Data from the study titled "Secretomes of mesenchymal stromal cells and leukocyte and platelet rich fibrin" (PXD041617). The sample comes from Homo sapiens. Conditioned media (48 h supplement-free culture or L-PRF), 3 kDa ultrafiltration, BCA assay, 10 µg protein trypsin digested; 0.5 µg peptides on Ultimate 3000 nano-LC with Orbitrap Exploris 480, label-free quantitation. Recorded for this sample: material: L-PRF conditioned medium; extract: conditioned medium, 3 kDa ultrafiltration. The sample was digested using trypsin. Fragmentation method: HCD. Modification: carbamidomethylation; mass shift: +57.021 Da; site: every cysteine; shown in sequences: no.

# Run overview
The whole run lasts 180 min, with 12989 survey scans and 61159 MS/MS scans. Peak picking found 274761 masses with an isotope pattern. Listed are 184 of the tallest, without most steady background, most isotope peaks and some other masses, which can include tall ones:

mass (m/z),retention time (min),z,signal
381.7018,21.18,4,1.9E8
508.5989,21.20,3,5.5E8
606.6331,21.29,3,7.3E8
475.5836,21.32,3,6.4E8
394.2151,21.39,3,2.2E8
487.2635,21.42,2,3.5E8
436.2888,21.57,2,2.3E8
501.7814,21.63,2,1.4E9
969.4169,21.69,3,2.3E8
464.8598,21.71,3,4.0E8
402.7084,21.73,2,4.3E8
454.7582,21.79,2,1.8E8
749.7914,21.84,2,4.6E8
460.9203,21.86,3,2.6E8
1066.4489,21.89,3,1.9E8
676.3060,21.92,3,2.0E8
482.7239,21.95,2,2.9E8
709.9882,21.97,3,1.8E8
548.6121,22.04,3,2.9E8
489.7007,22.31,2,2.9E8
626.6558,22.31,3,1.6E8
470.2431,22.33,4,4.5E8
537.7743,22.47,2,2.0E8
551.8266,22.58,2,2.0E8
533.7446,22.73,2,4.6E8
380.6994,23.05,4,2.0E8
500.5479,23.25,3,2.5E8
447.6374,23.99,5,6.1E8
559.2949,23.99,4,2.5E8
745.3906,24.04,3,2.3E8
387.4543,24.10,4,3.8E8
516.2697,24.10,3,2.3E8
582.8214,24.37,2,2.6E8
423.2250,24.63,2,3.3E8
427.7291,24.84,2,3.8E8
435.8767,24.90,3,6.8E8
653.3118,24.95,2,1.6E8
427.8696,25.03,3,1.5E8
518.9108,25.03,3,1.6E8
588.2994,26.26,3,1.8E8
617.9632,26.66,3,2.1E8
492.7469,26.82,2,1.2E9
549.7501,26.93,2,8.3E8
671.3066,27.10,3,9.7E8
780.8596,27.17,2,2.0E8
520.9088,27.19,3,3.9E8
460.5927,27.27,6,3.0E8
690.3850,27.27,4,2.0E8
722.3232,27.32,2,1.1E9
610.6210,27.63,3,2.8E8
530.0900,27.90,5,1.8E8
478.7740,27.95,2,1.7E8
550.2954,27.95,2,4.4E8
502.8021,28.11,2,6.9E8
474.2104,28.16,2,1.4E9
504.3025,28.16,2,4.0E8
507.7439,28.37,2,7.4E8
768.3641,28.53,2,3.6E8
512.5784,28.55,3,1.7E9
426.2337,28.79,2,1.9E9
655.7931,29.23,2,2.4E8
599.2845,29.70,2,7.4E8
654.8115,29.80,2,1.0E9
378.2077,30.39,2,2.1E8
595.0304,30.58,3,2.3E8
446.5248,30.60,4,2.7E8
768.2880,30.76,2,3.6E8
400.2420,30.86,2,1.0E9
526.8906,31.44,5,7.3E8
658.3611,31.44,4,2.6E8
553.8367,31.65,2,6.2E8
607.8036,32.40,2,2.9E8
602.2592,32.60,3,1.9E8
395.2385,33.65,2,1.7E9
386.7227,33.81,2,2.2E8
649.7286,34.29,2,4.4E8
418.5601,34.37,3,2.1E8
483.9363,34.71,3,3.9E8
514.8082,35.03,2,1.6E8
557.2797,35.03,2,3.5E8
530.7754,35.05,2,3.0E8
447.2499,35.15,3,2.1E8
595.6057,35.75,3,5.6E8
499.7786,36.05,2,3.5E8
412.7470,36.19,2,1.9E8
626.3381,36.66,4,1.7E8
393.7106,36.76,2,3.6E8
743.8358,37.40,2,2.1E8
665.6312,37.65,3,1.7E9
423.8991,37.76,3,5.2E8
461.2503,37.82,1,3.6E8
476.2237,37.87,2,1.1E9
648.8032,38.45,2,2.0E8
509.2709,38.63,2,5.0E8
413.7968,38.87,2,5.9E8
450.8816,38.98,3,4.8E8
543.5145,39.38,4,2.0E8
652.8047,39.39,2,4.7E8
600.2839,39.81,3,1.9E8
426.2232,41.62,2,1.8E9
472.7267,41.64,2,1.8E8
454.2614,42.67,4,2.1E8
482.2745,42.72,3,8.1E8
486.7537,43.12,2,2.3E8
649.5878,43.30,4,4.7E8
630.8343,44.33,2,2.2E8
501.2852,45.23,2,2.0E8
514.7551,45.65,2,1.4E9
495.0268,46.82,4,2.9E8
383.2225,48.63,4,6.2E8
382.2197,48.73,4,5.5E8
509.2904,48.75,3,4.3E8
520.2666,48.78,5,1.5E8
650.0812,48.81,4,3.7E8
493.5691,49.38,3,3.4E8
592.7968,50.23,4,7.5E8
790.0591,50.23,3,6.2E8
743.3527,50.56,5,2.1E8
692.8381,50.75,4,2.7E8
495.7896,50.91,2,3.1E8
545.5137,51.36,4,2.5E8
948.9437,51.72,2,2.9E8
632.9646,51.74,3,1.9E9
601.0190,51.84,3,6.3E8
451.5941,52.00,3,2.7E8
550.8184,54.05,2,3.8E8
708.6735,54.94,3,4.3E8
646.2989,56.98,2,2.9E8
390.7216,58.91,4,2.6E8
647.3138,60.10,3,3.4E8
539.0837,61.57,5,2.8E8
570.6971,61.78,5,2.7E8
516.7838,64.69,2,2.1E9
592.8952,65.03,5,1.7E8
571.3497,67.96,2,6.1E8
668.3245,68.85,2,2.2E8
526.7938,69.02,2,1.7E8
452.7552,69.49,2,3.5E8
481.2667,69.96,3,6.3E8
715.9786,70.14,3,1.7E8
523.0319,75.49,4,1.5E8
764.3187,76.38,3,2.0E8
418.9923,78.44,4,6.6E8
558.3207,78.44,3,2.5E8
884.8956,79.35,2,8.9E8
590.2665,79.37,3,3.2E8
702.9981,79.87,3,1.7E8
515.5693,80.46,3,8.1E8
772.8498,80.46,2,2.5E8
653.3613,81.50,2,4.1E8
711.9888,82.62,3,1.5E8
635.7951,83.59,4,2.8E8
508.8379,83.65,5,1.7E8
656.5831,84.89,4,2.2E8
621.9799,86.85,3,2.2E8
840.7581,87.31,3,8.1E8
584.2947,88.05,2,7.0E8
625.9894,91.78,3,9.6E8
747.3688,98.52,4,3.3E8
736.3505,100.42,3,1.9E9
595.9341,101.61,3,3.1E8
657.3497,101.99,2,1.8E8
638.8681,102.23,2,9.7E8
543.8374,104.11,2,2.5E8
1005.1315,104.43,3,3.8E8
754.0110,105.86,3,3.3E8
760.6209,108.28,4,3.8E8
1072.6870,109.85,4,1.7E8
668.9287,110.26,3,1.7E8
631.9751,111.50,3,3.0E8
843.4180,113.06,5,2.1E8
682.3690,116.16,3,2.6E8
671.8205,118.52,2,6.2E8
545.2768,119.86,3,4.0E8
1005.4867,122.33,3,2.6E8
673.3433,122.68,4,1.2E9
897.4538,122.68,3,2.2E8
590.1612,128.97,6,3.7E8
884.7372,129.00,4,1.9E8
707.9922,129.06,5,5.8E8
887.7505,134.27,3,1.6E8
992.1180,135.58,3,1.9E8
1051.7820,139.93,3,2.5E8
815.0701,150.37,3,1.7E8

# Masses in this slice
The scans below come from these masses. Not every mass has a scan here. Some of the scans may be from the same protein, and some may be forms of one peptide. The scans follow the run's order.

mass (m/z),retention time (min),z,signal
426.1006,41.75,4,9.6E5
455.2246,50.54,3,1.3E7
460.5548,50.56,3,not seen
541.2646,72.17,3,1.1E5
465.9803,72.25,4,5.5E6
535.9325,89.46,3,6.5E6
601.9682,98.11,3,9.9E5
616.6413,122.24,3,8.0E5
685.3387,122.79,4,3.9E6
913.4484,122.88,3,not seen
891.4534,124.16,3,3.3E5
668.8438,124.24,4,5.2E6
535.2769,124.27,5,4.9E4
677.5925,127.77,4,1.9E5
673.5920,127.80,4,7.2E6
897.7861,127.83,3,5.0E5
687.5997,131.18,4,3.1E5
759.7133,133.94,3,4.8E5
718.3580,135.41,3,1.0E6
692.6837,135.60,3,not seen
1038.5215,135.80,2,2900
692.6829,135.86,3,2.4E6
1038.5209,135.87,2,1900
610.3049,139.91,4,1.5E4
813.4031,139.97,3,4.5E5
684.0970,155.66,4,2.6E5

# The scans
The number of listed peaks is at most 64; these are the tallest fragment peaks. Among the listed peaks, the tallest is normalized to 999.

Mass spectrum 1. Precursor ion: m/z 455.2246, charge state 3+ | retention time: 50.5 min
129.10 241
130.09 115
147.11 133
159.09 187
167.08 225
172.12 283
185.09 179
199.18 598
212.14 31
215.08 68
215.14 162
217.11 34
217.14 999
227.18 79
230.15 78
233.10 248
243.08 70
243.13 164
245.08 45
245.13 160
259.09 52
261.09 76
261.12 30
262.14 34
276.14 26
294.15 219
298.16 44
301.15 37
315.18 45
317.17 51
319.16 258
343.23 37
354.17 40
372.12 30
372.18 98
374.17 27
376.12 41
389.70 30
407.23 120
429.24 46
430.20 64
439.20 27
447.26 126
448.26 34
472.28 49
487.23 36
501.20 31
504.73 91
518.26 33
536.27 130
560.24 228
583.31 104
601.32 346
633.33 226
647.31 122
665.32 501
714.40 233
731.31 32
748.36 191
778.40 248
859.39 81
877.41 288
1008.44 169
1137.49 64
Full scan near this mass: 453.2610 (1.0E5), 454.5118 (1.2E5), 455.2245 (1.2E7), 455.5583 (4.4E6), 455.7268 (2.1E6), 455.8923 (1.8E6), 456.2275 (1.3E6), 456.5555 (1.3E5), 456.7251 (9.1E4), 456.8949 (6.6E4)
Match: LIEMEDWKGDK
Assignment confidence: 99%
Lower-ranked matches: -
Assignments: 199.18 is a2, 877.41 is y7, 319.16 is y3, 129.10 is y1-H2O, 560.24 is y9-H2O^2, 633.33 is y5, 748.36 is y6, 159.09 is imm W, 1008.44 is y8, 147.11 is y1, 447.26 is y4, 130.09 is y1-NH3, 504.73 is y8^2, 859.39 is y7-H2O, 227.18 is b2, 1137.49 is y9, 430.20 is y7-H2O^2, 317.17 is y5^2, 429.24 is y4-H2O, 376.12 is int. MED, 301.15 is y3-H2O, 262.14 is y2, 374.17 is int. IEM, 439.20 is y7^2

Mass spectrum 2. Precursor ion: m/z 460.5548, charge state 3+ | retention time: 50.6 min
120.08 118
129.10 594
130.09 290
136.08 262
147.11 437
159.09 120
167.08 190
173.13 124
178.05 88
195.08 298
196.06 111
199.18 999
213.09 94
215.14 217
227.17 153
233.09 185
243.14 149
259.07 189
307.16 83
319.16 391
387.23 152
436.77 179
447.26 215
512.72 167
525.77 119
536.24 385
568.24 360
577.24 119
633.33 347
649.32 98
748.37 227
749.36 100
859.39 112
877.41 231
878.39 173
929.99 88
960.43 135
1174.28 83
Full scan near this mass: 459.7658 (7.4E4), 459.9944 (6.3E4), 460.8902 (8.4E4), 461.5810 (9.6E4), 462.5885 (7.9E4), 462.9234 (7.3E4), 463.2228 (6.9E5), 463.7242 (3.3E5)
Relative to scan 1, this peptide measures about 15.99 Da heavier. The peaks in common include that scan's b2, y1, y3, y4, y5, y6 and y7. Moved by the same mass, divided by the ion's charge: scan 1's y8^2 to 512.72.
Match: LIEM[Oxidation]EDWKGDK
Assignment confidence: 99%
Lower-ranked matches: -
Assignments: 199.18 is a2, 129.10 is y1-H2O, 147.11 is y1, 319.16 is y3, 568.24 is y9-H2O^2, 633.33 is y5, 130.09 is y1-NH3, 877.41 is y7, 748.37 is y6, 215.14 is int. IE-CO, 447.26 is y4, 512.72 is y8^2, 227.17 is b2, 243.14 is int. IE, 159.09 is imm W, 577.24 is y9^2, 859.39 is y7-H2O

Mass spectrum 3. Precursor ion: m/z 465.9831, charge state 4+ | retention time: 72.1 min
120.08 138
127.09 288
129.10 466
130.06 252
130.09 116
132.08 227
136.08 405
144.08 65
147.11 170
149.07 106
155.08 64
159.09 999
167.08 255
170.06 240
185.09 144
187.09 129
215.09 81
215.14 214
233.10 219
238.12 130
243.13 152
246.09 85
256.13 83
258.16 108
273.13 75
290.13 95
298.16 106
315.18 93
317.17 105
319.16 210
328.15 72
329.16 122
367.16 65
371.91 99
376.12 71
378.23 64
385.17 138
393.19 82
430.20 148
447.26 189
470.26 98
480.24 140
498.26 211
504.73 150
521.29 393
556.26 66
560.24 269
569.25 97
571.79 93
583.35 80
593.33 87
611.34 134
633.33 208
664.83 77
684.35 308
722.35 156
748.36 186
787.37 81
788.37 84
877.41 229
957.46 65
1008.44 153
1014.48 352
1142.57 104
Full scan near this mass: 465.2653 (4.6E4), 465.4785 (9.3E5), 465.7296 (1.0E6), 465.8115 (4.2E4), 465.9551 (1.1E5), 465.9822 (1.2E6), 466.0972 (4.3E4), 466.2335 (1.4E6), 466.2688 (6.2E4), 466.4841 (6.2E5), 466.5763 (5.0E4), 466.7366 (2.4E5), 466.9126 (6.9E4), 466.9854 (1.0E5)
Relative to scan 1, the neutral mass is about 497.25 Da heavier. The peaks in common include scan 1's y3, y4, y5, y5^2, y6, y7, y8 and y8^2.
Match: GPTELLIEMEDWKGDK
Assignment confidence: 99%
Lower-ranked matches: -
Assignments: 159.09 is imm W, 129.10 is y1-H2O, 127.09 is a2, 560.24 is y9-H2O^2, 877.41 is y7, 215.14 is int. EL-CO, 498.26 is b5, 319.16 is y3, 633.33 is y5, 447.26 is y4, 748.36 is y6, 147.11 is y1, 1008.44 is y8, 243.13 is int. EL, 504.73 is y8^2, 430.20 is y7-H2O^2, 480.24 is b5-H2O, 385.17 is b4, 611.34 is b6, 238.12 is b3-H2O, 130.09 is y1-NH3, 317.17 is y5^2, 470.26 is a5, 569.25 is y9^2, 315.18 is int. WK, 593.33 is b6-H2O, 256.13 is b3, 583.35 is a6, 328.15 is int. PTE, 376.12 is int. MED, 367.16 is b4-H2O, 155.08 is b2

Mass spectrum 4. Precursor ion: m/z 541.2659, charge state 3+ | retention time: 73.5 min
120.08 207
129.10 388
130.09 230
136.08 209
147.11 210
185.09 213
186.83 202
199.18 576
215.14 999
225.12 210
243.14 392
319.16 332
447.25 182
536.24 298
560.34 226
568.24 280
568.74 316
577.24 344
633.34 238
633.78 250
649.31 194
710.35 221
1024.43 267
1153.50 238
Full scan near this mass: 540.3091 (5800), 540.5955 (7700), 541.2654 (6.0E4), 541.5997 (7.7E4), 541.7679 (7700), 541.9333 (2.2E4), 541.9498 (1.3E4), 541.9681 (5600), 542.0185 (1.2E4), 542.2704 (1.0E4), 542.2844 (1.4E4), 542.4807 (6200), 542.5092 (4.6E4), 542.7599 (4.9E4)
Compared with scan 2, this peptide measures about 242.13 Da heavier. The peaks in common include that scan's y1, y3, y4, y5 and y9^2. Shifted by that mass, divided by the ion's charge: scan 2's y8^2 to 633.78 (y10^2 here).
Match: ELLIEM[Oxidation]EDWKGDK
Assignment confidence: 95%
Lower-ranked matches: -
Assignments: 215.14 is a2, 243.14 is b2, 129.10 is y1-H2O, 577.24 is y9^2, 319.16 is y3, 568.74 is y9-NH3^2, 568.24 is y9-H2O^2, 1024.43 is y8, 633.78 is y10^2, 1153.50 is y9, 633.34 is y5, 130.09 is y1-NH3, 147.11 is y1, 225.12 is b2-H2O, 447.25 is y4

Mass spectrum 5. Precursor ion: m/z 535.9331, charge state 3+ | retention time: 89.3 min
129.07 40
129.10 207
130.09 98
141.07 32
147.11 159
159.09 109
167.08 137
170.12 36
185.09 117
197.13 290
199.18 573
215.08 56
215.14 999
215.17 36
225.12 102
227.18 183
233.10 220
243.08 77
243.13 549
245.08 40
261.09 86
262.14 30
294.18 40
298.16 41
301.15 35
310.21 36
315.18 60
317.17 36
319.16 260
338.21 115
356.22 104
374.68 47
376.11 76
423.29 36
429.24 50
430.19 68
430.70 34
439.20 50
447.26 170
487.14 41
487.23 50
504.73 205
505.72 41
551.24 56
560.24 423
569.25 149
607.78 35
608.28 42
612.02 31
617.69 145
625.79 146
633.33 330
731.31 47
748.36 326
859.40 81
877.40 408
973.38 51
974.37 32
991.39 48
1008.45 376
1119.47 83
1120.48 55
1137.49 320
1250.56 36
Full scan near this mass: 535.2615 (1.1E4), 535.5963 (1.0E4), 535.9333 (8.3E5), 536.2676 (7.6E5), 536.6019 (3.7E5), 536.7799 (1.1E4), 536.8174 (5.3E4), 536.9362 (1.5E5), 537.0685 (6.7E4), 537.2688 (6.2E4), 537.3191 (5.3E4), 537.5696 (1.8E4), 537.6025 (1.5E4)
Relative to scan 4, this peptide measures about 16.00 Da lighter. The peaks in common include that scan's b2, y1, y3, y4 and y5. Shifted by that mass, divided by the ion's charge: that scan's y8 to 1008.45, y9 to 1137.49, y9^2 to 569.25, y10^2 to 625.79.
Match: ELLIEMEDWKGDK
Assignment confidence: 99%
Lower-ranked matches: -
Assignments: 215.14 is a2, 199.18 is int. LL-CO, 243.13 is b2, 560.24 is y9-H2O^2, 877.40 is y7, 1008.45 is y8, 633.33 is y5, 748.36 is y6, 1137.49 is y9, 319.16 is y3, 233.10 is int. EM-CO, 129.10 is y1-H2O, 504.73 is y8^2, 227.18 is int. LL, 447.26 is y4, 147.11 is y1, 569.25 is y9^2, 625.79 is y10^2, 338.21 is b3-H2O, 159.09 is imm W, 356.22 is b3, 225.12 is b2-H2O, 130.09 is y1-NH3, 261.09 is int. EM, 1119.47 is y9-H2O, 859.40 is y7-H2O, 243.08 is int. EM-H2O, 376.11 is int. MED, 315.18 is int. WK, 439.20 is y7^2, 429.24 is y4-H2O, 487.23 is int. DWKG, 374.68 is y6^2, 245.08 is int. ED, 1250.56 is y10, 317.17 is y5^2, 301.15 is y3-H2O, 262.14 is y2

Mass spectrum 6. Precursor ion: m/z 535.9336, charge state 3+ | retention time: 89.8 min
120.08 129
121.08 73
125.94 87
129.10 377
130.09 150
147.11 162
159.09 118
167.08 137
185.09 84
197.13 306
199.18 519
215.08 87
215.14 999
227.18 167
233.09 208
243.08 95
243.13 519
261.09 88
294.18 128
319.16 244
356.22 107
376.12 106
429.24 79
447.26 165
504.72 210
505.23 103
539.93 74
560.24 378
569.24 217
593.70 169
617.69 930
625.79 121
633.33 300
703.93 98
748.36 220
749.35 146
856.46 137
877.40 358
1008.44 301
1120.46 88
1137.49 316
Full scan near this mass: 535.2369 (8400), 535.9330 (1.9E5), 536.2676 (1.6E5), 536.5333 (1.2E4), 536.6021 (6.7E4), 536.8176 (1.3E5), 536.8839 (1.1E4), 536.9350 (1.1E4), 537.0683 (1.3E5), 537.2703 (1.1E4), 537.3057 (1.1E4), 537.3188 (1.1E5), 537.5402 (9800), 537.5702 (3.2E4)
Same precursor as scan 5. Shared peaks include scan 5's y5, y6, y7, y8, y8^2, y9, y9^2 and y10^2.
Match: ELLIEMEDWKGDK
Assignment confidence: 99%
Lower-ranked matches: -
Assignments: 215.14 is a2, 199.18 is int. LL-CO, 243.13 is b2, 560.24 is y9-H2O^2, 129.10 is y1-H2O, 877.40 is y7, 1137.49 is y9, 1008.44 is y8, 633.33 is y5, 319.16 is y3, 748.36 is y6, 569.24 is y9^2, 504.72 is y8^2, 233.09 is int. EM-CO, 227.18 is int. LL, 447.26 is y4, 147.11 is y1, 130.09 is y1-NH3, 625.79 is y10^2, 159.09 is imm W, 356.22 is b3, 376.12 is int. MED, 243.08 is int. EM-H2O, 261.09 is int. EM, 1120.46 is y9-NH3, 429.24 is y4-H2O

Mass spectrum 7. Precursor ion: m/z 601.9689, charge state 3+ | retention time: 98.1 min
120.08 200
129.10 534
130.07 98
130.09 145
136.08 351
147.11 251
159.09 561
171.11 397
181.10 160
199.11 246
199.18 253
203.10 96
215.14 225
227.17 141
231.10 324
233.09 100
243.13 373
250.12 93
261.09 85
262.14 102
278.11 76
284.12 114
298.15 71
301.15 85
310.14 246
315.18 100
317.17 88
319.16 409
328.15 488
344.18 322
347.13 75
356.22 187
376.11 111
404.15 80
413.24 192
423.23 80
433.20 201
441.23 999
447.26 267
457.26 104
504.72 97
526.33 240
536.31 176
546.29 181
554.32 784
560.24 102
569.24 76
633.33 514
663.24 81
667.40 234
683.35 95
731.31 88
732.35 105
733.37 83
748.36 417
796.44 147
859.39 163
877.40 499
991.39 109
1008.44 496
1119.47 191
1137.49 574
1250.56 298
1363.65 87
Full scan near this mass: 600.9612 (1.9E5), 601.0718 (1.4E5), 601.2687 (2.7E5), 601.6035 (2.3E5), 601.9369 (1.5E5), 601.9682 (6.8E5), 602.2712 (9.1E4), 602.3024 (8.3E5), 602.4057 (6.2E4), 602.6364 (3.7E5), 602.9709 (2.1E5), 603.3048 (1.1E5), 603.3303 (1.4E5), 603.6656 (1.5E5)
Relative to scan 3, the neutral mass is about 57.02 Da lighter. The peaks in common include scan 3's y4, y5, y5^2, y6, y7, y8, y8^2 and y9^2. Moved by the same mass: scan 3's b3 to 199.11 (b2 here), b4 to 328.15 (b3 here), b5 to 441.23 (b4 here), b6 to 554.32 (b5 here).
Match: PTELLIEMEDWKGDK
Assignment confidence: 99%
Lower-ranked matches: -
Assignments: 441.23 is b4, 554.32 is b5, 1137.49 is y9, 159.09 is imm W, 129.10 is y1-H2O, 633.33 is y5, 877.40 is y7, 1008.44 is y8, 328.15 is b3, 748.36 is y6, 319.16 is y3, 171.11 is a2, 243.13 is int. EL, 231.10 is int. TE, 344.18 is int. TEL, 1250.56 is y10, 447.26 is y4, 199.18 is int. LL-CO, 147.11 is y1, 310.14 is b3-H2O, 199.11 is b2, 526.33 is a5, 667.40 is b6, 215.14 is int. EL-CO, 413.24 is a4, 1119.47 is y9-H2O, 356.22 is int. ELL, 536.31 is b5-H2O, 859.39 is y7-H2O, 181.10 is b2-H2O, 796.44 is b7, 130.09 is y1-NH3, 227.17 is int. LL, 376.11 is int. MED, 457.26 is int. TELL, 262.14 is y2, 560.24 is y9-H2O^2, 233.09 is int. EM-CO, 315.18 is int. WK, 504.72 is y8^2, 203.10 is int. TE-CO, 317.17 is y5^2, 1363.65 is y11, 301.15 is y3-H2O, 261.09 is int. EM, 423.23 is b4-H2O, 569.24 is y9^2

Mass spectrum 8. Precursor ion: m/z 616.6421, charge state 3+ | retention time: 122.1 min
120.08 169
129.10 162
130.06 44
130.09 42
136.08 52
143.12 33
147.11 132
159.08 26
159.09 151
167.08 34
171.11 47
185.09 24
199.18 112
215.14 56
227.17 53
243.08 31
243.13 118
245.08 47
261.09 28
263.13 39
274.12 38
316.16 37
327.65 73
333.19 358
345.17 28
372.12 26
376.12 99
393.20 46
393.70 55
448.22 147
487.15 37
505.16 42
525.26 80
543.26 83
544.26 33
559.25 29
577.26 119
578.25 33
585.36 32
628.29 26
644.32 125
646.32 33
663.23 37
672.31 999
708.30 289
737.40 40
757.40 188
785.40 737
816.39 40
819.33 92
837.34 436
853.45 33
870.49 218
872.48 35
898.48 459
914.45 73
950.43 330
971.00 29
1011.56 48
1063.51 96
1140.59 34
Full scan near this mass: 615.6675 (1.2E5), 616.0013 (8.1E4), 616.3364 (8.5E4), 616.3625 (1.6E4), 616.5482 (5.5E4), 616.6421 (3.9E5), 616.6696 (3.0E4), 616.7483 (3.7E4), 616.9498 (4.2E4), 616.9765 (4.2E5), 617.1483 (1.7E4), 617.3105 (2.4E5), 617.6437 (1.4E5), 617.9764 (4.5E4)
Match: RMGPTELLIEMEDWK
Assignment confidence: 99%
Lower-ranked matches: -
Assignments: 672.31 is b6, 785.40 is b7, 898.48 is b8, 837.34 is y6, 333.19 is y2, 950.43 is y7, 708.30 is y5, 870.49 is a8, 757.40 is a7, 129.10 is y1-H2O, 159.09 is imm W, 448.22 is y3, 147.11 is y1, 644.32 is y10-H2O^2, 577.26 is y4, 243.13 is int. EL, 199.18 is int. LL-CO, 376.12 is int. MED, 1063.51 is y8, 819.33 is y6-H2O, 543.26 is b5, 525.26 is b5-H2O, 327.65 is b6-H2O^2, 215.14 is int. EL-CO, 227.17 is int. LL, 1011.56 is b9, 245.08 is int. ED, 393.20 is b7^2, 130.09 is y1-NH3, 505.16 is int. EMED, 263.13 is b5-H2O^2, 316.16 is y2-NH3, 243.08 is int. EM-H2O, 559.25 is y4-H2O, 345.17 is b3, 261.09 is int. EM

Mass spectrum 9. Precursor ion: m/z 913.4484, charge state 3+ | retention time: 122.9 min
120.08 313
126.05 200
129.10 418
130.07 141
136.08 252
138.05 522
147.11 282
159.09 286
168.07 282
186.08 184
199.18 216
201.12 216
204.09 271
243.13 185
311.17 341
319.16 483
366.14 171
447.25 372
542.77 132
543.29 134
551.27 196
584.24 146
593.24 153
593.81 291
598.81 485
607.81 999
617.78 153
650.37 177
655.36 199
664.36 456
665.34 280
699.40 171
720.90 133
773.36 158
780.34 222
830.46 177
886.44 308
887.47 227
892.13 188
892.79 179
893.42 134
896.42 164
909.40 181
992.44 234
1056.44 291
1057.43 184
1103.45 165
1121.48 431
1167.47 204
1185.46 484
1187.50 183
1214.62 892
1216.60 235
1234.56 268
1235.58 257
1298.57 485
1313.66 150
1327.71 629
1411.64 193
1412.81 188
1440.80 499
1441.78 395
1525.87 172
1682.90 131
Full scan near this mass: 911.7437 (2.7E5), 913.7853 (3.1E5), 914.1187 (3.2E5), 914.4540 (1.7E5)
Against scan 4, this peptide measures about 1116.55 Da heavier. Recurring here: scan 4's y1, y3 and y4.
Match: ISQLTRMGPTELLIEM[Oxidation]EDW[Dioxidation]KGDK
Assignment confidence: 85%
Lower-ranked matches: -
Assignments: 607.81 is b11^2, 1214.62 is b11, 1327.71 is b12, 1440.80 is b13, 1298.57 is y10, 598.81 is b11-H2O^2, 1185.46 is y9, 319.16 is y3, 664.36 is b12^2, 1121.48 is y9-CH4SO, 129.10 is y1-H2O, 447.25 is y4, 311.17 is b3-H2O, 1056.44 is y8, 159.09 is imm W, 147.11 is y1, 665.34 is y5, 1234.56 is y10-CH4SO, 887.47 is b8, 780.34 is y6, 201.12 is b2, 1167.47 is y9-H2O, 655.36 is b12-H2O^2, 1411.64 is y11, 243.13 is int. EL, 909.40 is y7, 830.46 is b7, 593.24 is y9^2, 584.24 is y9-H2O^2, 543.29 is b10^2, 720.90 is b13^2, 1682.90 is b15

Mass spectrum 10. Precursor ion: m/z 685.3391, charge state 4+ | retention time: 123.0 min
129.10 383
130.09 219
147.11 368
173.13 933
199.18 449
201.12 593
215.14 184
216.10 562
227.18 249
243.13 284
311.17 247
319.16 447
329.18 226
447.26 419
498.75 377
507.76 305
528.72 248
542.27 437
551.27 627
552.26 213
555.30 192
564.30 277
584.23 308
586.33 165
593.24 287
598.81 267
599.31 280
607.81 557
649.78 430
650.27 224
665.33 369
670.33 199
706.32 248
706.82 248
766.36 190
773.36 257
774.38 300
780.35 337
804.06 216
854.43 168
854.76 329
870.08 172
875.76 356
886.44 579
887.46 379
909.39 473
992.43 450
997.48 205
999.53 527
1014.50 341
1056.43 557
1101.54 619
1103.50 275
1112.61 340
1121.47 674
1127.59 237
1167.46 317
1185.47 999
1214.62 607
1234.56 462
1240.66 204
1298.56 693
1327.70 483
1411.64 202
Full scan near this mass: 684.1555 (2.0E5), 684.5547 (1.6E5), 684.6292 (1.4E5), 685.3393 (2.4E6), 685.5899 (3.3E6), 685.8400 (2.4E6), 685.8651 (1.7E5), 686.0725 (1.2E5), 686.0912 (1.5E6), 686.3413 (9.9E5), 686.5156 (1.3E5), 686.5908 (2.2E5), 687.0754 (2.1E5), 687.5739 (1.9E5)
The same neutral mass as scan 9, in a different charge state and at about the same time. Recurring here: scan 9's y5, y6, y7, y8, y9, y9^2, y10 and y11.
Match: ISQLTRMGPTELLIEM[Oxidation]EDW[Dioxidation]KGDK
Assignment confidence: 90%
Lower-ranked matches: -
Assignments: 1185.47 is y9, 173.13 is a2, 1298.56 is y10, 1121.47 is y9-CH4SO, 1214.62 is b11, 201.12 is b2, 216.10 is int. SQ, 1056.43 is y8, 607.81 is b11^2, 1327.70 is b12, 909.39 is y7, 1234.56 is y10-CH4SO, 992.43 is y8-CH4SO, 199.18 is int. LL-CO, 319.16 is y3, 649.78 is y10^2, 447.26 is y4, 129.10 is y1-H2O, 665.33 is y5, 147.11 is y1, 875.76 is y22^3, 780.35 is y6, 1167.46 is y9-H2O, 584.23 is y9-H2O^2, 593.24 is y9^2, 243.13 is int. EL, 599.31 is b11-NH3^2, 598.81 is b11-H2O^2, 227.18 is int. LL, 706.32 is y11^2, 706.82 is y11^2 isotope, 528.72 is y8^2, 311.17 is b3-H2O, 329.18 is b3, 130.09 is y1-NH3, 804.06 is y20^3, 1411.64 is y11, 766.36 is y19^3, 215.14 is int. LT

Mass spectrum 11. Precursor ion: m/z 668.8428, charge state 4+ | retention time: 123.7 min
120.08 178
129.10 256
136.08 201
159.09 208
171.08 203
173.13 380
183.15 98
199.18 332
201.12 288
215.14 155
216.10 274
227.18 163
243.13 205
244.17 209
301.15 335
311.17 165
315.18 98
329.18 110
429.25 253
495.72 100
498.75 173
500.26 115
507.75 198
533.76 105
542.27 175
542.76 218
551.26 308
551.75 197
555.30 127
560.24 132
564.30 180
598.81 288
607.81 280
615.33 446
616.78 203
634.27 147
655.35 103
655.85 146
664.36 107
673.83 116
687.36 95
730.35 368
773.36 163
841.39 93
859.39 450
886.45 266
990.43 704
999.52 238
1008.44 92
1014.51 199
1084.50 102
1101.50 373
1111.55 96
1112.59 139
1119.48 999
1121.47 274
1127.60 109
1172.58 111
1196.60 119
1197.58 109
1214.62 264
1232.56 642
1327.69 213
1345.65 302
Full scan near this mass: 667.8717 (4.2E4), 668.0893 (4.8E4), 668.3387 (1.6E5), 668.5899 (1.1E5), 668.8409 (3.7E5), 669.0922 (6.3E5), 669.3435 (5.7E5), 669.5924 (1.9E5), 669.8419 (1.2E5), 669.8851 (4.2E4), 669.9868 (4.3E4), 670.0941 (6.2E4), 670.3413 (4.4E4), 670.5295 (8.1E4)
Compared with scan 9, the neutral mass is about 65.98 Da lighter. Recurring here: scan 9's b2, b11, b11^2, b12 and b12^2. Shifted by that mass, divided by the ion's charge: that scan's y9 to 1119.48, y9^2 to 560.24, y11 to 1345.65.
Match: ISQLTRMGPTELLIEMEDWKGD[Dehydrated]K
Assignment confidence: 85%
Lower-ranked matches: -
Assignments: 1119.48 is y9, 990.43 is y8, 1232.56 is y10, 859.39 is y7, 615.33 is y5, 173.13 is a2, 730.35 is y6, 301.15 is y3, 199.18 is int. LL-CO, 1345.65 is y11, 201.12 is b2, 598.81 is b11-H2O^2, 607.81 is b11^2, 216.10 is int. SQ, 1214.62 is b11, 129.10 is y1-H2O, 429.25 is y4, 1327.69 is b12, 159.09 is imm W, 243.13 is int. EL, 616.78 is y10^2, 311.17 is b3-H2O, 227.18 is int. LL, 215.14 is int. LT, 655.85 is b12-NH3^2, 560.24 is y9^2, 1196.60 is b11-H2O, 1172.58 is y20^2, 329.18 is b3, 1197.58 is b11-NH3, 664.36 is b12^2, 655.35 is b12-H2O^2, 495.72 is y8^2, 315.18 is int. WK, 841.39 is y7-H2O

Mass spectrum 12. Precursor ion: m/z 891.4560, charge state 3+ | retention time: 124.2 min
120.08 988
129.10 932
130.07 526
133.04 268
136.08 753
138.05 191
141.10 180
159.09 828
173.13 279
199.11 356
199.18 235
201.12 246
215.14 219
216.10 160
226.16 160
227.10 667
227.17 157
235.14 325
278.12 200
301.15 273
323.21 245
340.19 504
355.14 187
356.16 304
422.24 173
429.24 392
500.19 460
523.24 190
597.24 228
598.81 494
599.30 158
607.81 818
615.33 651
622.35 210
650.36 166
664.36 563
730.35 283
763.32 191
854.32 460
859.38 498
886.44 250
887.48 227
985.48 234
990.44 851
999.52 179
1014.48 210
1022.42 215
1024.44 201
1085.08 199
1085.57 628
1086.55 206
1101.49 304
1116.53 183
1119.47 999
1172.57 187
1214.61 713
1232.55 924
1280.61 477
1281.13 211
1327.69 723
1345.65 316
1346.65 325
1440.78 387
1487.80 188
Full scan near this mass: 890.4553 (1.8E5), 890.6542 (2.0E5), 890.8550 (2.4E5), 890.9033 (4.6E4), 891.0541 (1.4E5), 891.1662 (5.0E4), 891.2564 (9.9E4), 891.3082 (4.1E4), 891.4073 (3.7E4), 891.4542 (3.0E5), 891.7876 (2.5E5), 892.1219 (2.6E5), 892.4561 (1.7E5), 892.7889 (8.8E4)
The same neutral mass as scan 11, at another charge and at about the same time. Shared peaks include scan 11's y5, y6, y7, y8, y9, y10, y11 and y20^2.
Match: ISQLTRMGPTELLIEMEDWKGD[Dehydrated]K
Assignment confidence: 85%
Lower-ranked matches: -
Assignments: 1119.47 is y9, 129.10 is y1-H2O, 1232.55 is y10, 990.44 is y8, 159.09 is imm W, 607.81 is b11^2, 1327.69 is b12, 1214.61 is b11, 227.10 is y2-NH3, 615.33 is y5, 1085.57 is b10, 664.36 is b12^2, 859.38 is y7, 598.81 is b11-H2O^2, 429.24 is y4, 1440.78 is b13, 199.11 is int. PT, 1346.65 is y11 isotope, 1345.65 is y11, 730.35 is y6, 173.13 is a2, 301.15 is y3, 201.12 is b2, 199.18 is int. LL-CO, 887.48 is b8, 215.14 is int. LT, 1172.57 is y20^2, 216.10 is int. SQ, 599.30 is b11-NH3^2, 227.17 is int. LL

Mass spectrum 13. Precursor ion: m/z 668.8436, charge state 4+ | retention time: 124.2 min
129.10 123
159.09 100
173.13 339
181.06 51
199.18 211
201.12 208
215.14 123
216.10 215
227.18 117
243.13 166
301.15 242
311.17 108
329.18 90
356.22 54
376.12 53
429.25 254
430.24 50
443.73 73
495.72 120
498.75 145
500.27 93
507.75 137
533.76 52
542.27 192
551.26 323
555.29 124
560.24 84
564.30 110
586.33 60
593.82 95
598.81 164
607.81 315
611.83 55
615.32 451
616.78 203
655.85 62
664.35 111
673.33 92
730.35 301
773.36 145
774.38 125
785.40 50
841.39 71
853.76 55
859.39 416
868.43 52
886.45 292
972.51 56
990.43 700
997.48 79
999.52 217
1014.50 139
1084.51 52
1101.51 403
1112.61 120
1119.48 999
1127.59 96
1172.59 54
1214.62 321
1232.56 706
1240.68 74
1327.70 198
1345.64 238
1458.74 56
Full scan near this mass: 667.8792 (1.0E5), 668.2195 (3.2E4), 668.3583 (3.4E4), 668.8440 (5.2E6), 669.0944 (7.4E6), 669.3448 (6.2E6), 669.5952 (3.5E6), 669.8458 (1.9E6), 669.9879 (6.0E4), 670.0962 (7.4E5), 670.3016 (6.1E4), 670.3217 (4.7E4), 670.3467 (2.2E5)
The same neutral mass as scan 12, in a different charge state and at about the same time. Shared peaks include that scan's y5, y6, y7, y8, y9, y10, y11 and y20^2.
Match: ISQLTRMGPTELLIEMEDWKGD[Dehydrated]K
Assignment confidence: 90%
Lower-ranked matches: -
Assignments: 1119.48 is y9, 1232.56 is y10, 990.43 is y8, 615.32 is y5, 859.39 is y7, 173.13 is a2, 1214.62 is b11, 607.81 is b11^2, 730.35 is y6, 429.25 is y4, 301.15 is y3, 1345.64 is y11, 216.10 is int. SQ, 199.18 is int. LL-CO, 201.12 is b2, 616.78 is y10^2, 1327.70 is b12, 243.13 is int. EL, 598.81 is b11-H2O^2, 215.14 is int. LT, 129.10 is y1-H2O, 495.72 is y8^2, 227.18 is int. LL, 664.35 is b12^2, 311.17 is b3-H2O, 159.09 is imm W, 673.33 is y11^2, 329.18 is b3, 560.24 is y9^2, 841.39 is y7-H2O, 655.85 is b12-NH3^2, 1458.74 is y12, 853.76 is y22^3, 356.22 is int. ELL, 1172.59 is y20^2, 376.12 is int. MED

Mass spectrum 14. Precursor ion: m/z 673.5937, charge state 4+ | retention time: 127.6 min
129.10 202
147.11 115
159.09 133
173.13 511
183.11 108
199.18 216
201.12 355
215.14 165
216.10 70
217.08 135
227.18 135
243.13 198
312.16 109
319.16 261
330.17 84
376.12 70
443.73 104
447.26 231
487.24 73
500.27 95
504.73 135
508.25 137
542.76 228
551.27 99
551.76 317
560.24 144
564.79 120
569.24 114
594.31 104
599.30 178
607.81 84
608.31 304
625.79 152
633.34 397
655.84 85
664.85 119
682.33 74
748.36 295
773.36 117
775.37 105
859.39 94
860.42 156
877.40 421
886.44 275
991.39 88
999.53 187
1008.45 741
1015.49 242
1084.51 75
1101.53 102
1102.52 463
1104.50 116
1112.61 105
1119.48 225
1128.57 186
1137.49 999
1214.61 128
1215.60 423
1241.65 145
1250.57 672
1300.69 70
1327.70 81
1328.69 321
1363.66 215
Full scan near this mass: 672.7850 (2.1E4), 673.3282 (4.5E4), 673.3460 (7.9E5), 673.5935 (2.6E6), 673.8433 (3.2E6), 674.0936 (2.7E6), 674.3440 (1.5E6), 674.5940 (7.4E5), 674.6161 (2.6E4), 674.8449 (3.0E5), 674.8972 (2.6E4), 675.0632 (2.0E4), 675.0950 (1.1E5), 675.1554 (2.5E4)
Compared with scan 3, the neutral mass is about 830.44 Da heavier. The peaks in common include scan 3's y3, y4, y5, y6, y7, y8, y8^2 and y9^2. Shifted by that mass: scan 3's b4 to 1215.60 (b11 here), b5 to 1328.69 (b12 here).
Match: ISQ[Deamidated]LTRMGPTELLIEMEDWKGDK
Assignment confidence: 95%
Lower-ranked matches: -
Assignments: 1137.49 is y9, 1008.45 is y8, 1250.57 is y10, 173.13 is a2, 1215.60 is b11, 877.40 is y7, 633.34 is y5, 201.12 is b2, 1328.69 is b12, 608.31 is b11^2, 748.36 is y6, 319.16 is y3, 447.26 is y4, 1119.48 is y9-H2O, 199.18 is int. LL-CO, 1363.66 is y11, 129.10 is y1-H2O, 243.13 is int. Q[Deamidated]L, 599.30 is b11-H2O^2, 215.14 is int. LT, 625.79 is y10^2, 560.24 is y9-H2O^2, 504.73 is y8^2, 227.18 is int. LL, 217.08 is int. SQ[Deamidated], 159.09 is imm W, 664.85 is b12^2, 147.11 is y1, 569.24 is y9^2, 312.16 is b3-H2O, 183.11 is b2-H2O, 859.39 is y7-H2O, 655.84 is b12-H2O^2, 330.17 is b3, 682.33 is y11^2, 1300.69 is a12, 376.12 is int. MED

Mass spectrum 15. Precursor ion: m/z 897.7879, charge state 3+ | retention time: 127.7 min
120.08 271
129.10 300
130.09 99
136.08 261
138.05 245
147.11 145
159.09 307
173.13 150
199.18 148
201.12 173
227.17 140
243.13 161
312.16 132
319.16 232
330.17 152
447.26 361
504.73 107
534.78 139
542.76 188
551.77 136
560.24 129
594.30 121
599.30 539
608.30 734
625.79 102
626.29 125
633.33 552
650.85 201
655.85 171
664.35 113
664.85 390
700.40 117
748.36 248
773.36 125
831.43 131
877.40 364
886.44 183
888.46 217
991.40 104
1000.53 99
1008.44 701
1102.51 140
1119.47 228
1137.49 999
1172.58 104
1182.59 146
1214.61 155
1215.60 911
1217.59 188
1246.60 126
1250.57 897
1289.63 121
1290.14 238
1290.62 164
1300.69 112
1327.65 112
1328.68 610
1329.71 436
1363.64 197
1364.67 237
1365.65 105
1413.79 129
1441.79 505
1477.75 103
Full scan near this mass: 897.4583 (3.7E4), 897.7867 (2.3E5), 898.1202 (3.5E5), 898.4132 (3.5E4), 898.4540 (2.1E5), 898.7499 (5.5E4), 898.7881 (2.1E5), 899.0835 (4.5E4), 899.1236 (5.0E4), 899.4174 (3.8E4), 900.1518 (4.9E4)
The same neutral mass as scan 14, at another charge and at about the same time. Recurring here: that scan's y6, y7, y8, y8^2, y9, y10, y10^2 and y11.
Match: ISQ[Deamidated]LTRMGPTELLIEMEDWKGDK
Assignment confidence: 99%
Lower-ranked matches: -
Assignments: 1137.49 is y9, 1215.60 is b11, 1250.57 is y10, 608.30 is b11^2, 1008.44 is y8, 1328.68 is b12, 633.33 is y5, 599.30 is b11-H2O^2, 1441.79 is b13, 664.85 is b12^2, 877.40 is y7, 447.26 is y4, 159.09 is imm W, 129.10 is y1-H2O, 748.36 is y6, 1290.14 is y22^2 isotope, 319.16 is y3, 1119.47 is y9-H2O, 888.46 is b8, 1363.64 is y11, 201.12 is b2, 655.85 is b12-H2O^2, 243.13 is int. Q[Deamidated]L, 330.17 is b3, 173.13 is a2, 199.18 is int. LL-CO, 147.11 is y1, 227.17 is int. LL, 534.78 is b10-H2O^2, 312.16 is b3-H2O, 831.43 is b7, 560.24 is y9-H2O^2, 626.29 is y10^2 isotope, 1289.63 is y22^2, 700.40 is b6, 1300.69 is a12, 504.73 is y8^2, 991.40 is y8-NH3, 1172.58 is y20-H2O^2, 625.79 is y10^2, 130.09 is y1-NH3

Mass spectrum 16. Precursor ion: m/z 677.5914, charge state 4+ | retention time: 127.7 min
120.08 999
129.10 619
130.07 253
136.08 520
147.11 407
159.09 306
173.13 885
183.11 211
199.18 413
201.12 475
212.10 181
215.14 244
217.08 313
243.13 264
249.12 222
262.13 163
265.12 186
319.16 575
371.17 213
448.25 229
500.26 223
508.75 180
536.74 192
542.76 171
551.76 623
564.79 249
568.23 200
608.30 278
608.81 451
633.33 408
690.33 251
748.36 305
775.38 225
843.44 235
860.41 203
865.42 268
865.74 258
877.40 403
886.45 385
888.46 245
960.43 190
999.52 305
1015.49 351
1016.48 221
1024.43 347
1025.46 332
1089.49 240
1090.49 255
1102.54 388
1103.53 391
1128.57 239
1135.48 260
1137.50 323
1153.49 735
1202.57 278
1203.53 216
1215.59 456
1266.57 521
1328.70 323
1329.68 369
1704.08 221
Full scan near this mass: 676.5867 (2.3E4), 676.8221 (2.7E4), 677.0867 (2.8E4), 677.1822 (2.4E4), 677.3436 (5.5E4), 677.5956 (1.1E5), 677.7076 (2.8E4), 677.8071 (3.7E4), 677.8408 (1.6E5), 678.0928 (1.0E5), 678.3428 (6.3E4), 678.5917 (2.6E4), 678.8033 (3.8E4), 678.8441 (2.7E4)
Against scan 14, the neutral mass is about 15.99 Da heavier. Recurring here: that scan's b11, b11^2, b12, y1, y3, y5, y6 and y7. Moved by the same mass, divided by the ion's charge: that scan's y8 to 1024.43, y9 to 1153.49, y10 to 1266.57, y11^2 to 690.33.
Match: ISQ[Deamidated]LTRMGPTELLIEM[Oxidation]EDWKGDK
Assignment confidence: 90%
Lower-ranked matches: -
Assignments: 173.13 is a2, 1153.49 is y9, 129.10 is y1-H2O, 319.16 is y3, 1266.57 is y10, 201.12 is b2, 1215.59 is b11, 633.33 is y5, 147.11 is y1, 877.40 is y7, 1024.43 is y8, 1328.70 is b12, 159.09 is imm W, 748.36 is y6, 608.30 is b11^2, 865.42 is y22^3, 1135.48 is y9-H2O, 690.33 is y11^2, 888.46 is b8, 183.11 is b2-H2O, 568.23 is y9-H2O^2, 262.13 is y2

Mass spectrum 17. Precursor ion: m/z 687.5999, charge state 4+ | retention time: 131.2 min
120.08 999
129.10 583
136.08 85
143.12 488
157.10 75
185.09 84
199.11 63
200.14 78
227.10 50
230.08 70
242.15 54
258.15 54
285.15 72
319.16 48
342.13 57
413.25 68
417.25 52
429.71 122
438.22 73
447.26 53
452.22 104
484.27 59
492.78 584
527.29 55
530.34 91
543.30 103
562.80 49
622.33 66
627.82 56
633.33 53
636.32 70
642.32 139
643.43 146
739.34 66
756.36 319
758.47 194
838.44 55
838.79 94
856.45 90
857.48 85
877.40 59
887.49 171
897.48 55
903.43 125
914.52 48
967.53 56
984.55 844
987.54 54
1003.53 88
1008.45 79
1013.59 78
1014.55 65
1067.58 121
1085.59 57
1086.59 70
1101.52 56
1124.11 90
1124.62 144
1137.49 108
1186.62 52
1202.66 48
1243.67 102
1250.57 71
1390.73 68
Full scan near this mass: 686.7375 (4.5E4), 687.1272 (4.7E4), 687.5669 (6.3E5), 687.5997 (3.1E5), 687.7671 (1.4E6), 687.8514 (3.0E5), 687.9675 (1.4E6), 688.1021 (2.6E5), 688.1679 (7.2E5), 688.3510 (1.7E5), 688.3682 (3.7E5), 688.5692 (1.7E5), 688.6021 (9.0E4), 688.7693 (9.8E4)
Match: unidentified

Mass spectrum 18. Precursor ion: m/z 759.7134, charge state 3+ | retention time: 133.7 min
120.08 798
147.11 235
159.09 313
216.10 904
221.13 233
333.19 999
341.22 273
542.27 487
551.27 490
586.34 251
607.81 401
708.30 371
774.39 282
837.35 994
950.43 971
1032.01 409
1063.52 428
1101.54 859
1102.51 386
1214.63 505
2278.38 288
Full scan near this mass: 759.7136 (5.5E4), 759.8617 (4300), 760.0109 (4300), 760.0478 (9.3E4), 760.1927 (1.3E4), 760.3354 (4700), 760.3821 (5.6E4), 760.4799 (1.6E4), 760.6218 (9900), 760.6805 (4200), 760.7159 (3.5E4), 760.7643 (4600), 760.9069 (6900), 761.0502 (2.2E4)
Relative to scan 8, the neutral mass is about 429.21 Da heavier. The peaks in common include scan 8's y1, y2, y5, y6, y7 and y8. Shifted by that mass, divided by the ion's charge: scan 8's b3 to 774.39 (b7 here), b6 to 1101.54 (b10 here), b7 to 1214.63 (b11 here), b7^2 to 607.81 (b11^2 here).
Match: SQLTRMGPTELLIEMEDWK
Assignment confidence: 99%
Lower-ranked matches: -
Assignments: 333.19 is y2, 837.35 is y6, 950.43 is y7, 216.10 is b2, 1101.54 is b10, 1214.63 is b11, 551.27 is b10^2, 542.27 is b10-H2O^2, 1063.52 is y8, 607.81 is b11^2, 708.30 is y5, 159.09 is imm W, 774.39 is b7, 586.34 is b5, 147.11 is y1

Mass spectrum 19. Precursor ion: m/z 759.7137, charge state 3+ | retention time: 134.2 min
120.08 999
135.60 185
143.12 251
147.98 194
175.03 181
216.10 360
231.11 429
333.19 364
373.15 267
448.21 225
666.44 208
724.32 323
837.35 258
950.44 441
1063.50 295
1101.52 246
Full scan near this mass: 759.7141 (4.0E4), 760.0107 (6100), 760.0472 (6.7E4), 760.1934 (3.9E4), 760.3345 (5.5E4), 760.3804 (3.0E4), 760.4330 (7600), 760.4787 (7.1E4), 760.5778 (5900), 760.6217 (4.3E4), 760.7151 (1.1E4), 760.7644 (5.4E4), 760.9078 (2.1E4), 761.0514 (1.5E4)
The same precursor as scan 18. Shared peaks include that scan's b2, b10, y2, y6 and y7.
Match: SQLTRMGPTELLIEMEDWK
Assignment confidence: 90%
Lower-ranked matches: -
Assignments: 950.44 is y7, 333.19 is y2, 216.10 is b2, 1063.50 is y8, 837.35 is y6, 1101.52 is b10, 448.21 is y3

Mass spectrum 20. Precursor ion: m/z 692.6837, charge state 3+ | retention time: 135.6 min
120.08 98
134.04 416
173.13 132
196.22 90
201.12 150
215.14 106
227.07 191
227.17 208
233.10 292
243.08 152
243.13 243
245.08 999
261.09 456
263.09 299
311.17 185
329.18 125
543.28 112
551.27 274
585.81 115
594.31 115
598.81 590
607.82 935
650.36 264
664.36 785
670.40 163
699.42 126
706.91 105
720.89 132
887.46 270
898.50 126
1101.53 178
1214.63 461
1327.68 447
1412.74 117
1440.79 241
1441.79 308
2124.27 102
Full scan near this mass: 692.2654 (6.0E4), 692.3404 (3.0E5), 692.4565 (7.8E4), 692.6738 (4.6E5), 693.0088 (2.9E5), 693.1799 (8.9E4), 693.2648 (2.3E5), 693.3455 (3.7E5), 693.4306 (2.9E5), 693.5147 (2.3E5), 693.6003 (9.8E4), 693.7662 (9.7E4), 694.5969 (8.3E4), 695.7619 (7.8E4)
Against scan 11, the neutral mass is about 596.31 Da lighter. Recurring here: scan 11's b2, b3, b11, b11^2, b12 and b12^2. Shifted by that mass: scan 11's y7 to 263.09 (y2 here).
Match: ISQLTRMGPTELLIEMED
Assignment confidence: 99%
Lower-ranked matches: -
Assignments: 245.08 is y2-H2O, 607.82 is b11^2, 664.36 is b12^2, 598.81 is b11-H2O^2, 1214.63 is b11, 261.09 is int. EM, 1327.68 is b12, 134.04 is y1, 1441.79 is b13 isotope, 263.09 is y2, 233.10 is int. EM-CO, 887.46 is b8, 243.13 is int. EL, 1440.79 is b13, 227.17 is int. LL, 311.17 is b3-H2O, 243.08 is int. EM-H2O, 201.12 is b2, 720.89 is b13^2, 173.13 is a2, 699.42 is b6, 329.18 is b3, 543.28 is b10^2, 215.14 is int. LT

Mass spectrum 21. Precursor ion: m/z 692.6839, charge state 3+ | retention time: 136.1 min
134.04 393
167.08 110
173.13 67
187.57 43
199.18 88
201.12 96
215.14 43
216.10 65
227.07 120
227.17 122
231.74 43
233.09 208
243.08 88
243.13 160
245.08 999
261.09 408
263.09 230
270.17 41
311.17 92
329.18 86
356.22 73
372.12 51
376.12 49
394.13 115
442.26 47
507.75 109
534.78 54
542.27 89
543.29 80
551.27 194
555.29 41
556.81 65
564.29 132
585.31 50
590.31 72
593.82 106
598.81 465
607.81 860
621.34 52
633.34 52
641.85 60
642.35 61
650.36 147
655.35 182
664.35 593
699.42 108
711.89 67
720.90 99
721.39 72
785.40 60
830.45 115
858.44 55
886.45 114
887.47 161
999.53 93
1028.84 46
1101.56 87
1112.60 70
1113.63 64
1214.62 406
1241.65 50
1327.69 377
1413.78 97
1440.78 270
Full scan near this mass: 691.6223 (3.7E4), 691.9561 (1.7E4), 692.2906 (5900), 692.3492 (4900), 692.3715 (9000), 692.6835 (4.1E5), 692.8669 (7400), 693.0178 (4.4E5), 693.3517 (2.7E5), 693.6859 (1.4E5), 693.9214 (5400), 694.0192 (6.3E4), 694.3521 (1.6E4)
Same precursor as scan 20. The peaks in common include scan 20's b11, b11^2, b12, b12^2, b13, b13^2, y1 and y2.
Match: ISQLTRMGPTELLIEMED
Assignment confidence: 99%
Lower-ranked matches: -
Assignments: 245.08 is y2-H2O, 607.81 is b11^2, 664.35 is b12^2, 598.81 is b11-H2O^2, 261.09 is int. EM, 1214.62 is b11, 134.04 is y1, 1327.69 is b12, 1440.78 is b13, 263.09 is y2, 233.09 is int. EM-CO, 655.35 is b12-H2O^2, 887.47 is b8, 243.13 is int. EL, 227.17 is int. LL, 830.45 is b7, 394.13 is y3, 699.42 is b6, 720.90 is b13^2, 201.12 is b2, 311.17 is b3-H2O, 199.18 is int. LL-CO, 243.08 is int. EM-H2O, 329.18 is b3, 543.29 is b10^2, 356.22 is int. ELL, 711.89 is b13-H2O^2, 173.13 is a2, 216.10 is int. SQ, 534.78 is b10-NH3^2, 376.12 is y3-H2O, 442.26 is b4, 215.14 is int. LT

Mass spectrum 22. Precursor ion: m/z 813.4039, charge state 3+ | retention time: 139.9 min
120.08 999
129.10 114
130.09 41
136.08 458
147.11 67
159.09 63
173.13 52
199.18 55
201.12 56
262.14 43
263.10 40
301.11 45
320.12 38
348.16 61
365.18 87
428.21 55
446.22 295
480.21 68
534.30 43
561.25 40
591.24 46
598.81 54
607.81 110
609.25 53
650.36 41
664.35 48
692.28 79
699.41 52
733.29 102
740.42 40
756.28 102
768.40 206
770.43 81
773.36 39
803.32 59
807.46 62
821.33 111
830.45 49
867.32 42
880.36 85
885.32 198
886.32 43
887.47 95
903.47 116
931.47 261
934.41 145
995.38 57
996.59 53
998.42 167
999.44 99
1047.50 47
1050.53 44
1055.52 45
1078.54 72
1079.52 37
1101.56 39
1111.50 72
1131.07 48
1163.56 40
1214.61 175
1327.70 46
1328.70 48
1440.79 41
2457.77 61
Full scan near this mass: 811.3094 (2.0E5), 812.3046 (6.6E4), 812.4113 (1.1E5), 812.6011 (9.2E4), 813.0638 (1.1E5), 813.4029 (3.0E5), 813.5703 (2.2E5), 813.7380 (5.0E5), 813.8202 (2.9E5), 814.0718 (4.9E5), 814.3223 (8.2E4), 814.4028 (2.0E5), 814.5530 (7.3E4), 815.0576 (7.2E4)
Compared with scan 9, the neutral mass is about 300.13 Da lighter. The peaks in common include scan 9's b7, b8, b11, b11^2, b12, b12^2, b13 and y1. Shifted by that mass: that scan's y6 to 480.21 (y3 here), y7 to 609.25 (y4 here), y9 to 885.32 (y6 here), y10 to 998.42 (y7 here), y11 to 1111.50 (y8 here).
Match: ISQLTRMGPTELLIEM[Oxidation]EDW[Dioxidation]K
Assignment confidence: 90%
Lower-ranked matches: -
Assignments: 885.32 is y6, 1214.61 is b11, 998.42 is y7, 934.41 is y7-CH4SO, 129.10 is y1-H2O, 821.33 is y6-CH4SO, 607.81 is b11^2, 756.28 is y5, 887.47 is b8, 365.18 is y2, 692.28 is y5-CH4SO, 1111.50 is y8, 480.21 is y3, 147.11 is y1, 159.09 is imm W, 348.16 is y2-NH3, 201.12 is b2, 598.81 is b11-H2O^2, 609.25 is y4, 699.41 is b6, 173.13 is a2, 830.45 is b7, 664.35 is b12^2, 1328.70 is b12 isotope, 1047.50 is y8-CH4SO, 591.24 is y4-H2O, 1327.70 is b12, 1055.52 is y17^2, 534.30 is b10-H2O^2, 867.32 is y6-H2O, 1440.79 is b13, 130.09 is y1-NH3

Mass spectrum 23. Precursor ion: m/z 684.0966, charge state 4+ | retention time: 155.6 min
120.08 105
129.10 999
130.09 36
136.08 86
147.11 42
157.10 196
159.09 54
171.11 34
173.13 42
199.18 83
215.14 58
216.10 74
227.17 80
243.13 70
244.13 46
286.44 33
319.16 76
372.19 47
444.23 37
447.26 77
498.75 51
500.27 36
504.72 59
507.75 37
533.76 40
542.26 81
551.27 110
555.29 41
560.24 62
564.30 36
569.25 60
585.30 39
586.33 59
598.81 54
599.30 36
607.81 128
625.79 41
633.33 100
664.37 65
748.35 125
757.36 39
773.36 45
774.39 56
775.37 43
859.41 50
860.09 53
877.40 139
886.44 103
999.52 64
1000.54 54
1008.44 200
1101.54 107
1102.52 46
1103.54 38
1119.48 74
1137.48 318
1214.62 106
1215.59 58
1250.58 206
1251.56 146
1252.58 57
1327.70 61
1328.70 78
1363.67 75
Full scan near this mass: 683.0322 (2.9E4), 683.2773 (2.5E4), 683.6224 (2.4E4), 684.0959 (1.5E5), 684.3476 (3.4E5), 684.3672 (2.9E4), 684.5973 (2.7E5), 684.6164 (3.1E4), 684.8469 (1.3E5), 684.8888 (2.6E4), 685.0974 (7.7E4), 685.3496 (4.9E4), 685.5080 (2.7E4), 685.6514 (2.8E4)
Relative to scan 14, the neutral mass is about 42.01 Da heavier. The peaks in common include scan 14's y7, y8, y8^2, y9, y9^2, y10, y10^2 and y11. Shifted by that mass: that scan's b3 to 372.19.
Match: [Carbamyl]-ISQLTRMGPTELLIEMEDWKGDK
Assignment confidence: 85%
Lower-ranked matches: -
Assignments: 129.10 is a1, 1137.48 is y9, 1250.58 is y10, 1008.44 is y8, 157.10 is b1, 877.40 is y7, 748.35 is y6, 633.33 is y5, 199.18 is int. LL-CO, 227.17 is int. LL, 447.26 is y4, 319.16 is y3, 1363.67 is y11, 216.10 is int. SQ, 1119.48 is y9-H2O, 243.13 is int. EL, 560.24 is y9-H2O^2, 569.25 is y9^2, 504.72 is y8^2, 215.14 is int. LT, 159.09 is imm W, 859.41 is y7-H2O, 372.19 is b3, 244.13 is b2, 147.11 is y1, 625.79 is y10^2, 130.09 is y1-NH3

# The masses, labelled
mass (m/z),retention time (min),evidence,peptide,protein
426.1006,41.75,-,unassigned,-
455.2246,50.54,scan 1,LIEMEDWKGDK,FGB
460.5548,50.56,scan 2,LIEM[Oxidation]EDWKGDK,FGB
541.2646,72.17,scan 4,ELLIEM[Oxidation]EDWKGDK,FGB
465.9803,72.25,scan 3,GPTELLIEMEDWKGDK,FGB
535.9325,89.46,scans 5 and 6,ELLIEMEDWKGDK,FGB
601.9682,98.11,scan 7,PTELLIEMEDWKGDK,FGB
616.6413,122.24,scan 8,RMGPTELLIEMEDWK,FGB
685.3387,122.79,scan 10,ISQLTRMGPTELLIEM[Oxidation]EDW[Dioxidation]KGDK,FGB
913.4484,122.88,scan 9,ISQLTRMGPTELLIEM[Oxidation]EDW[Dioxidation]KGDK,FGB
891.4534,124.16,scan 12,ISQLTRMGPTELLIEMEDWKGD[Dehydrated]K,FGB
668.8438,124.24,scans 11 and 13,ISQLTRMGPTELLIEMEDWKGD[Dehydrated]K,FGB
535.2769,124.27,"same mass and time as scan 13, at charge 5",ISQLTRMGPTELLIEMEDWKGD[Dehydrated]K,FGB
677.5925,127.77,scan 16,ISQ[Deamidated]LTRMGPTELLIEM[Oxidation]EDWKGDK,FGB
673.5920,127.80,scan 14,ISQ[Deamidated]LTRMGPTELLIEMEDWKGDK,FGB
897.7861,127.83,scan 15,ISQ[Deamidated]LTRMGPTELLIEMEDWKGDK,FGB
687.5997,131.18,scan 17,unassigned,-
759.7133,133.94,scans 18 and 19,SQLTRMGPTELLIEMEDWK,FGB
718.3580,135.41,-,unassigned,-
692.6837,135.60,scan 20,ISQLTRMGPTELLIEMED,FGB
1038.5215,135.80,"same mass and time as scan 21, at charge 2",ISQLTRMGPTELLIEMED,FGB
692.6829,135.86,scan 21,ISQLTRMGPTELLIEMED,FGB
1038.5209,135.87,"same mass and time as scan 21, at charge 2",ISQLTRMGPTELLIEMED,FGB
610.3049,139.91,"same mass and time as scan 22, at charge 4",ISQLTRMGPTELLIEM[Oxidation]EDW[Dioxidation]K,FGB
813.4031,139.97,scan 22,ISQLTRMGPTELLIEM[Oxidation]EDW[Dioxidation]K,FGB
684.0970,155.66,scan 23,[Carbamyl]-ISQLTRMGPTELLIEMEDWKGDK,FGB

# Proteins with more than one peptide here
- Scans 1, 2, 3, 4, 5, 6, 7, 8, 9, 10, 11, 12, 13, 14, 15, 16, 18, 19, 20, 21, 22 and 23: 9 peptides of Fibrinogen beta chain (FGB, P02675). These scans cover residues 329-351 of its 491 residues.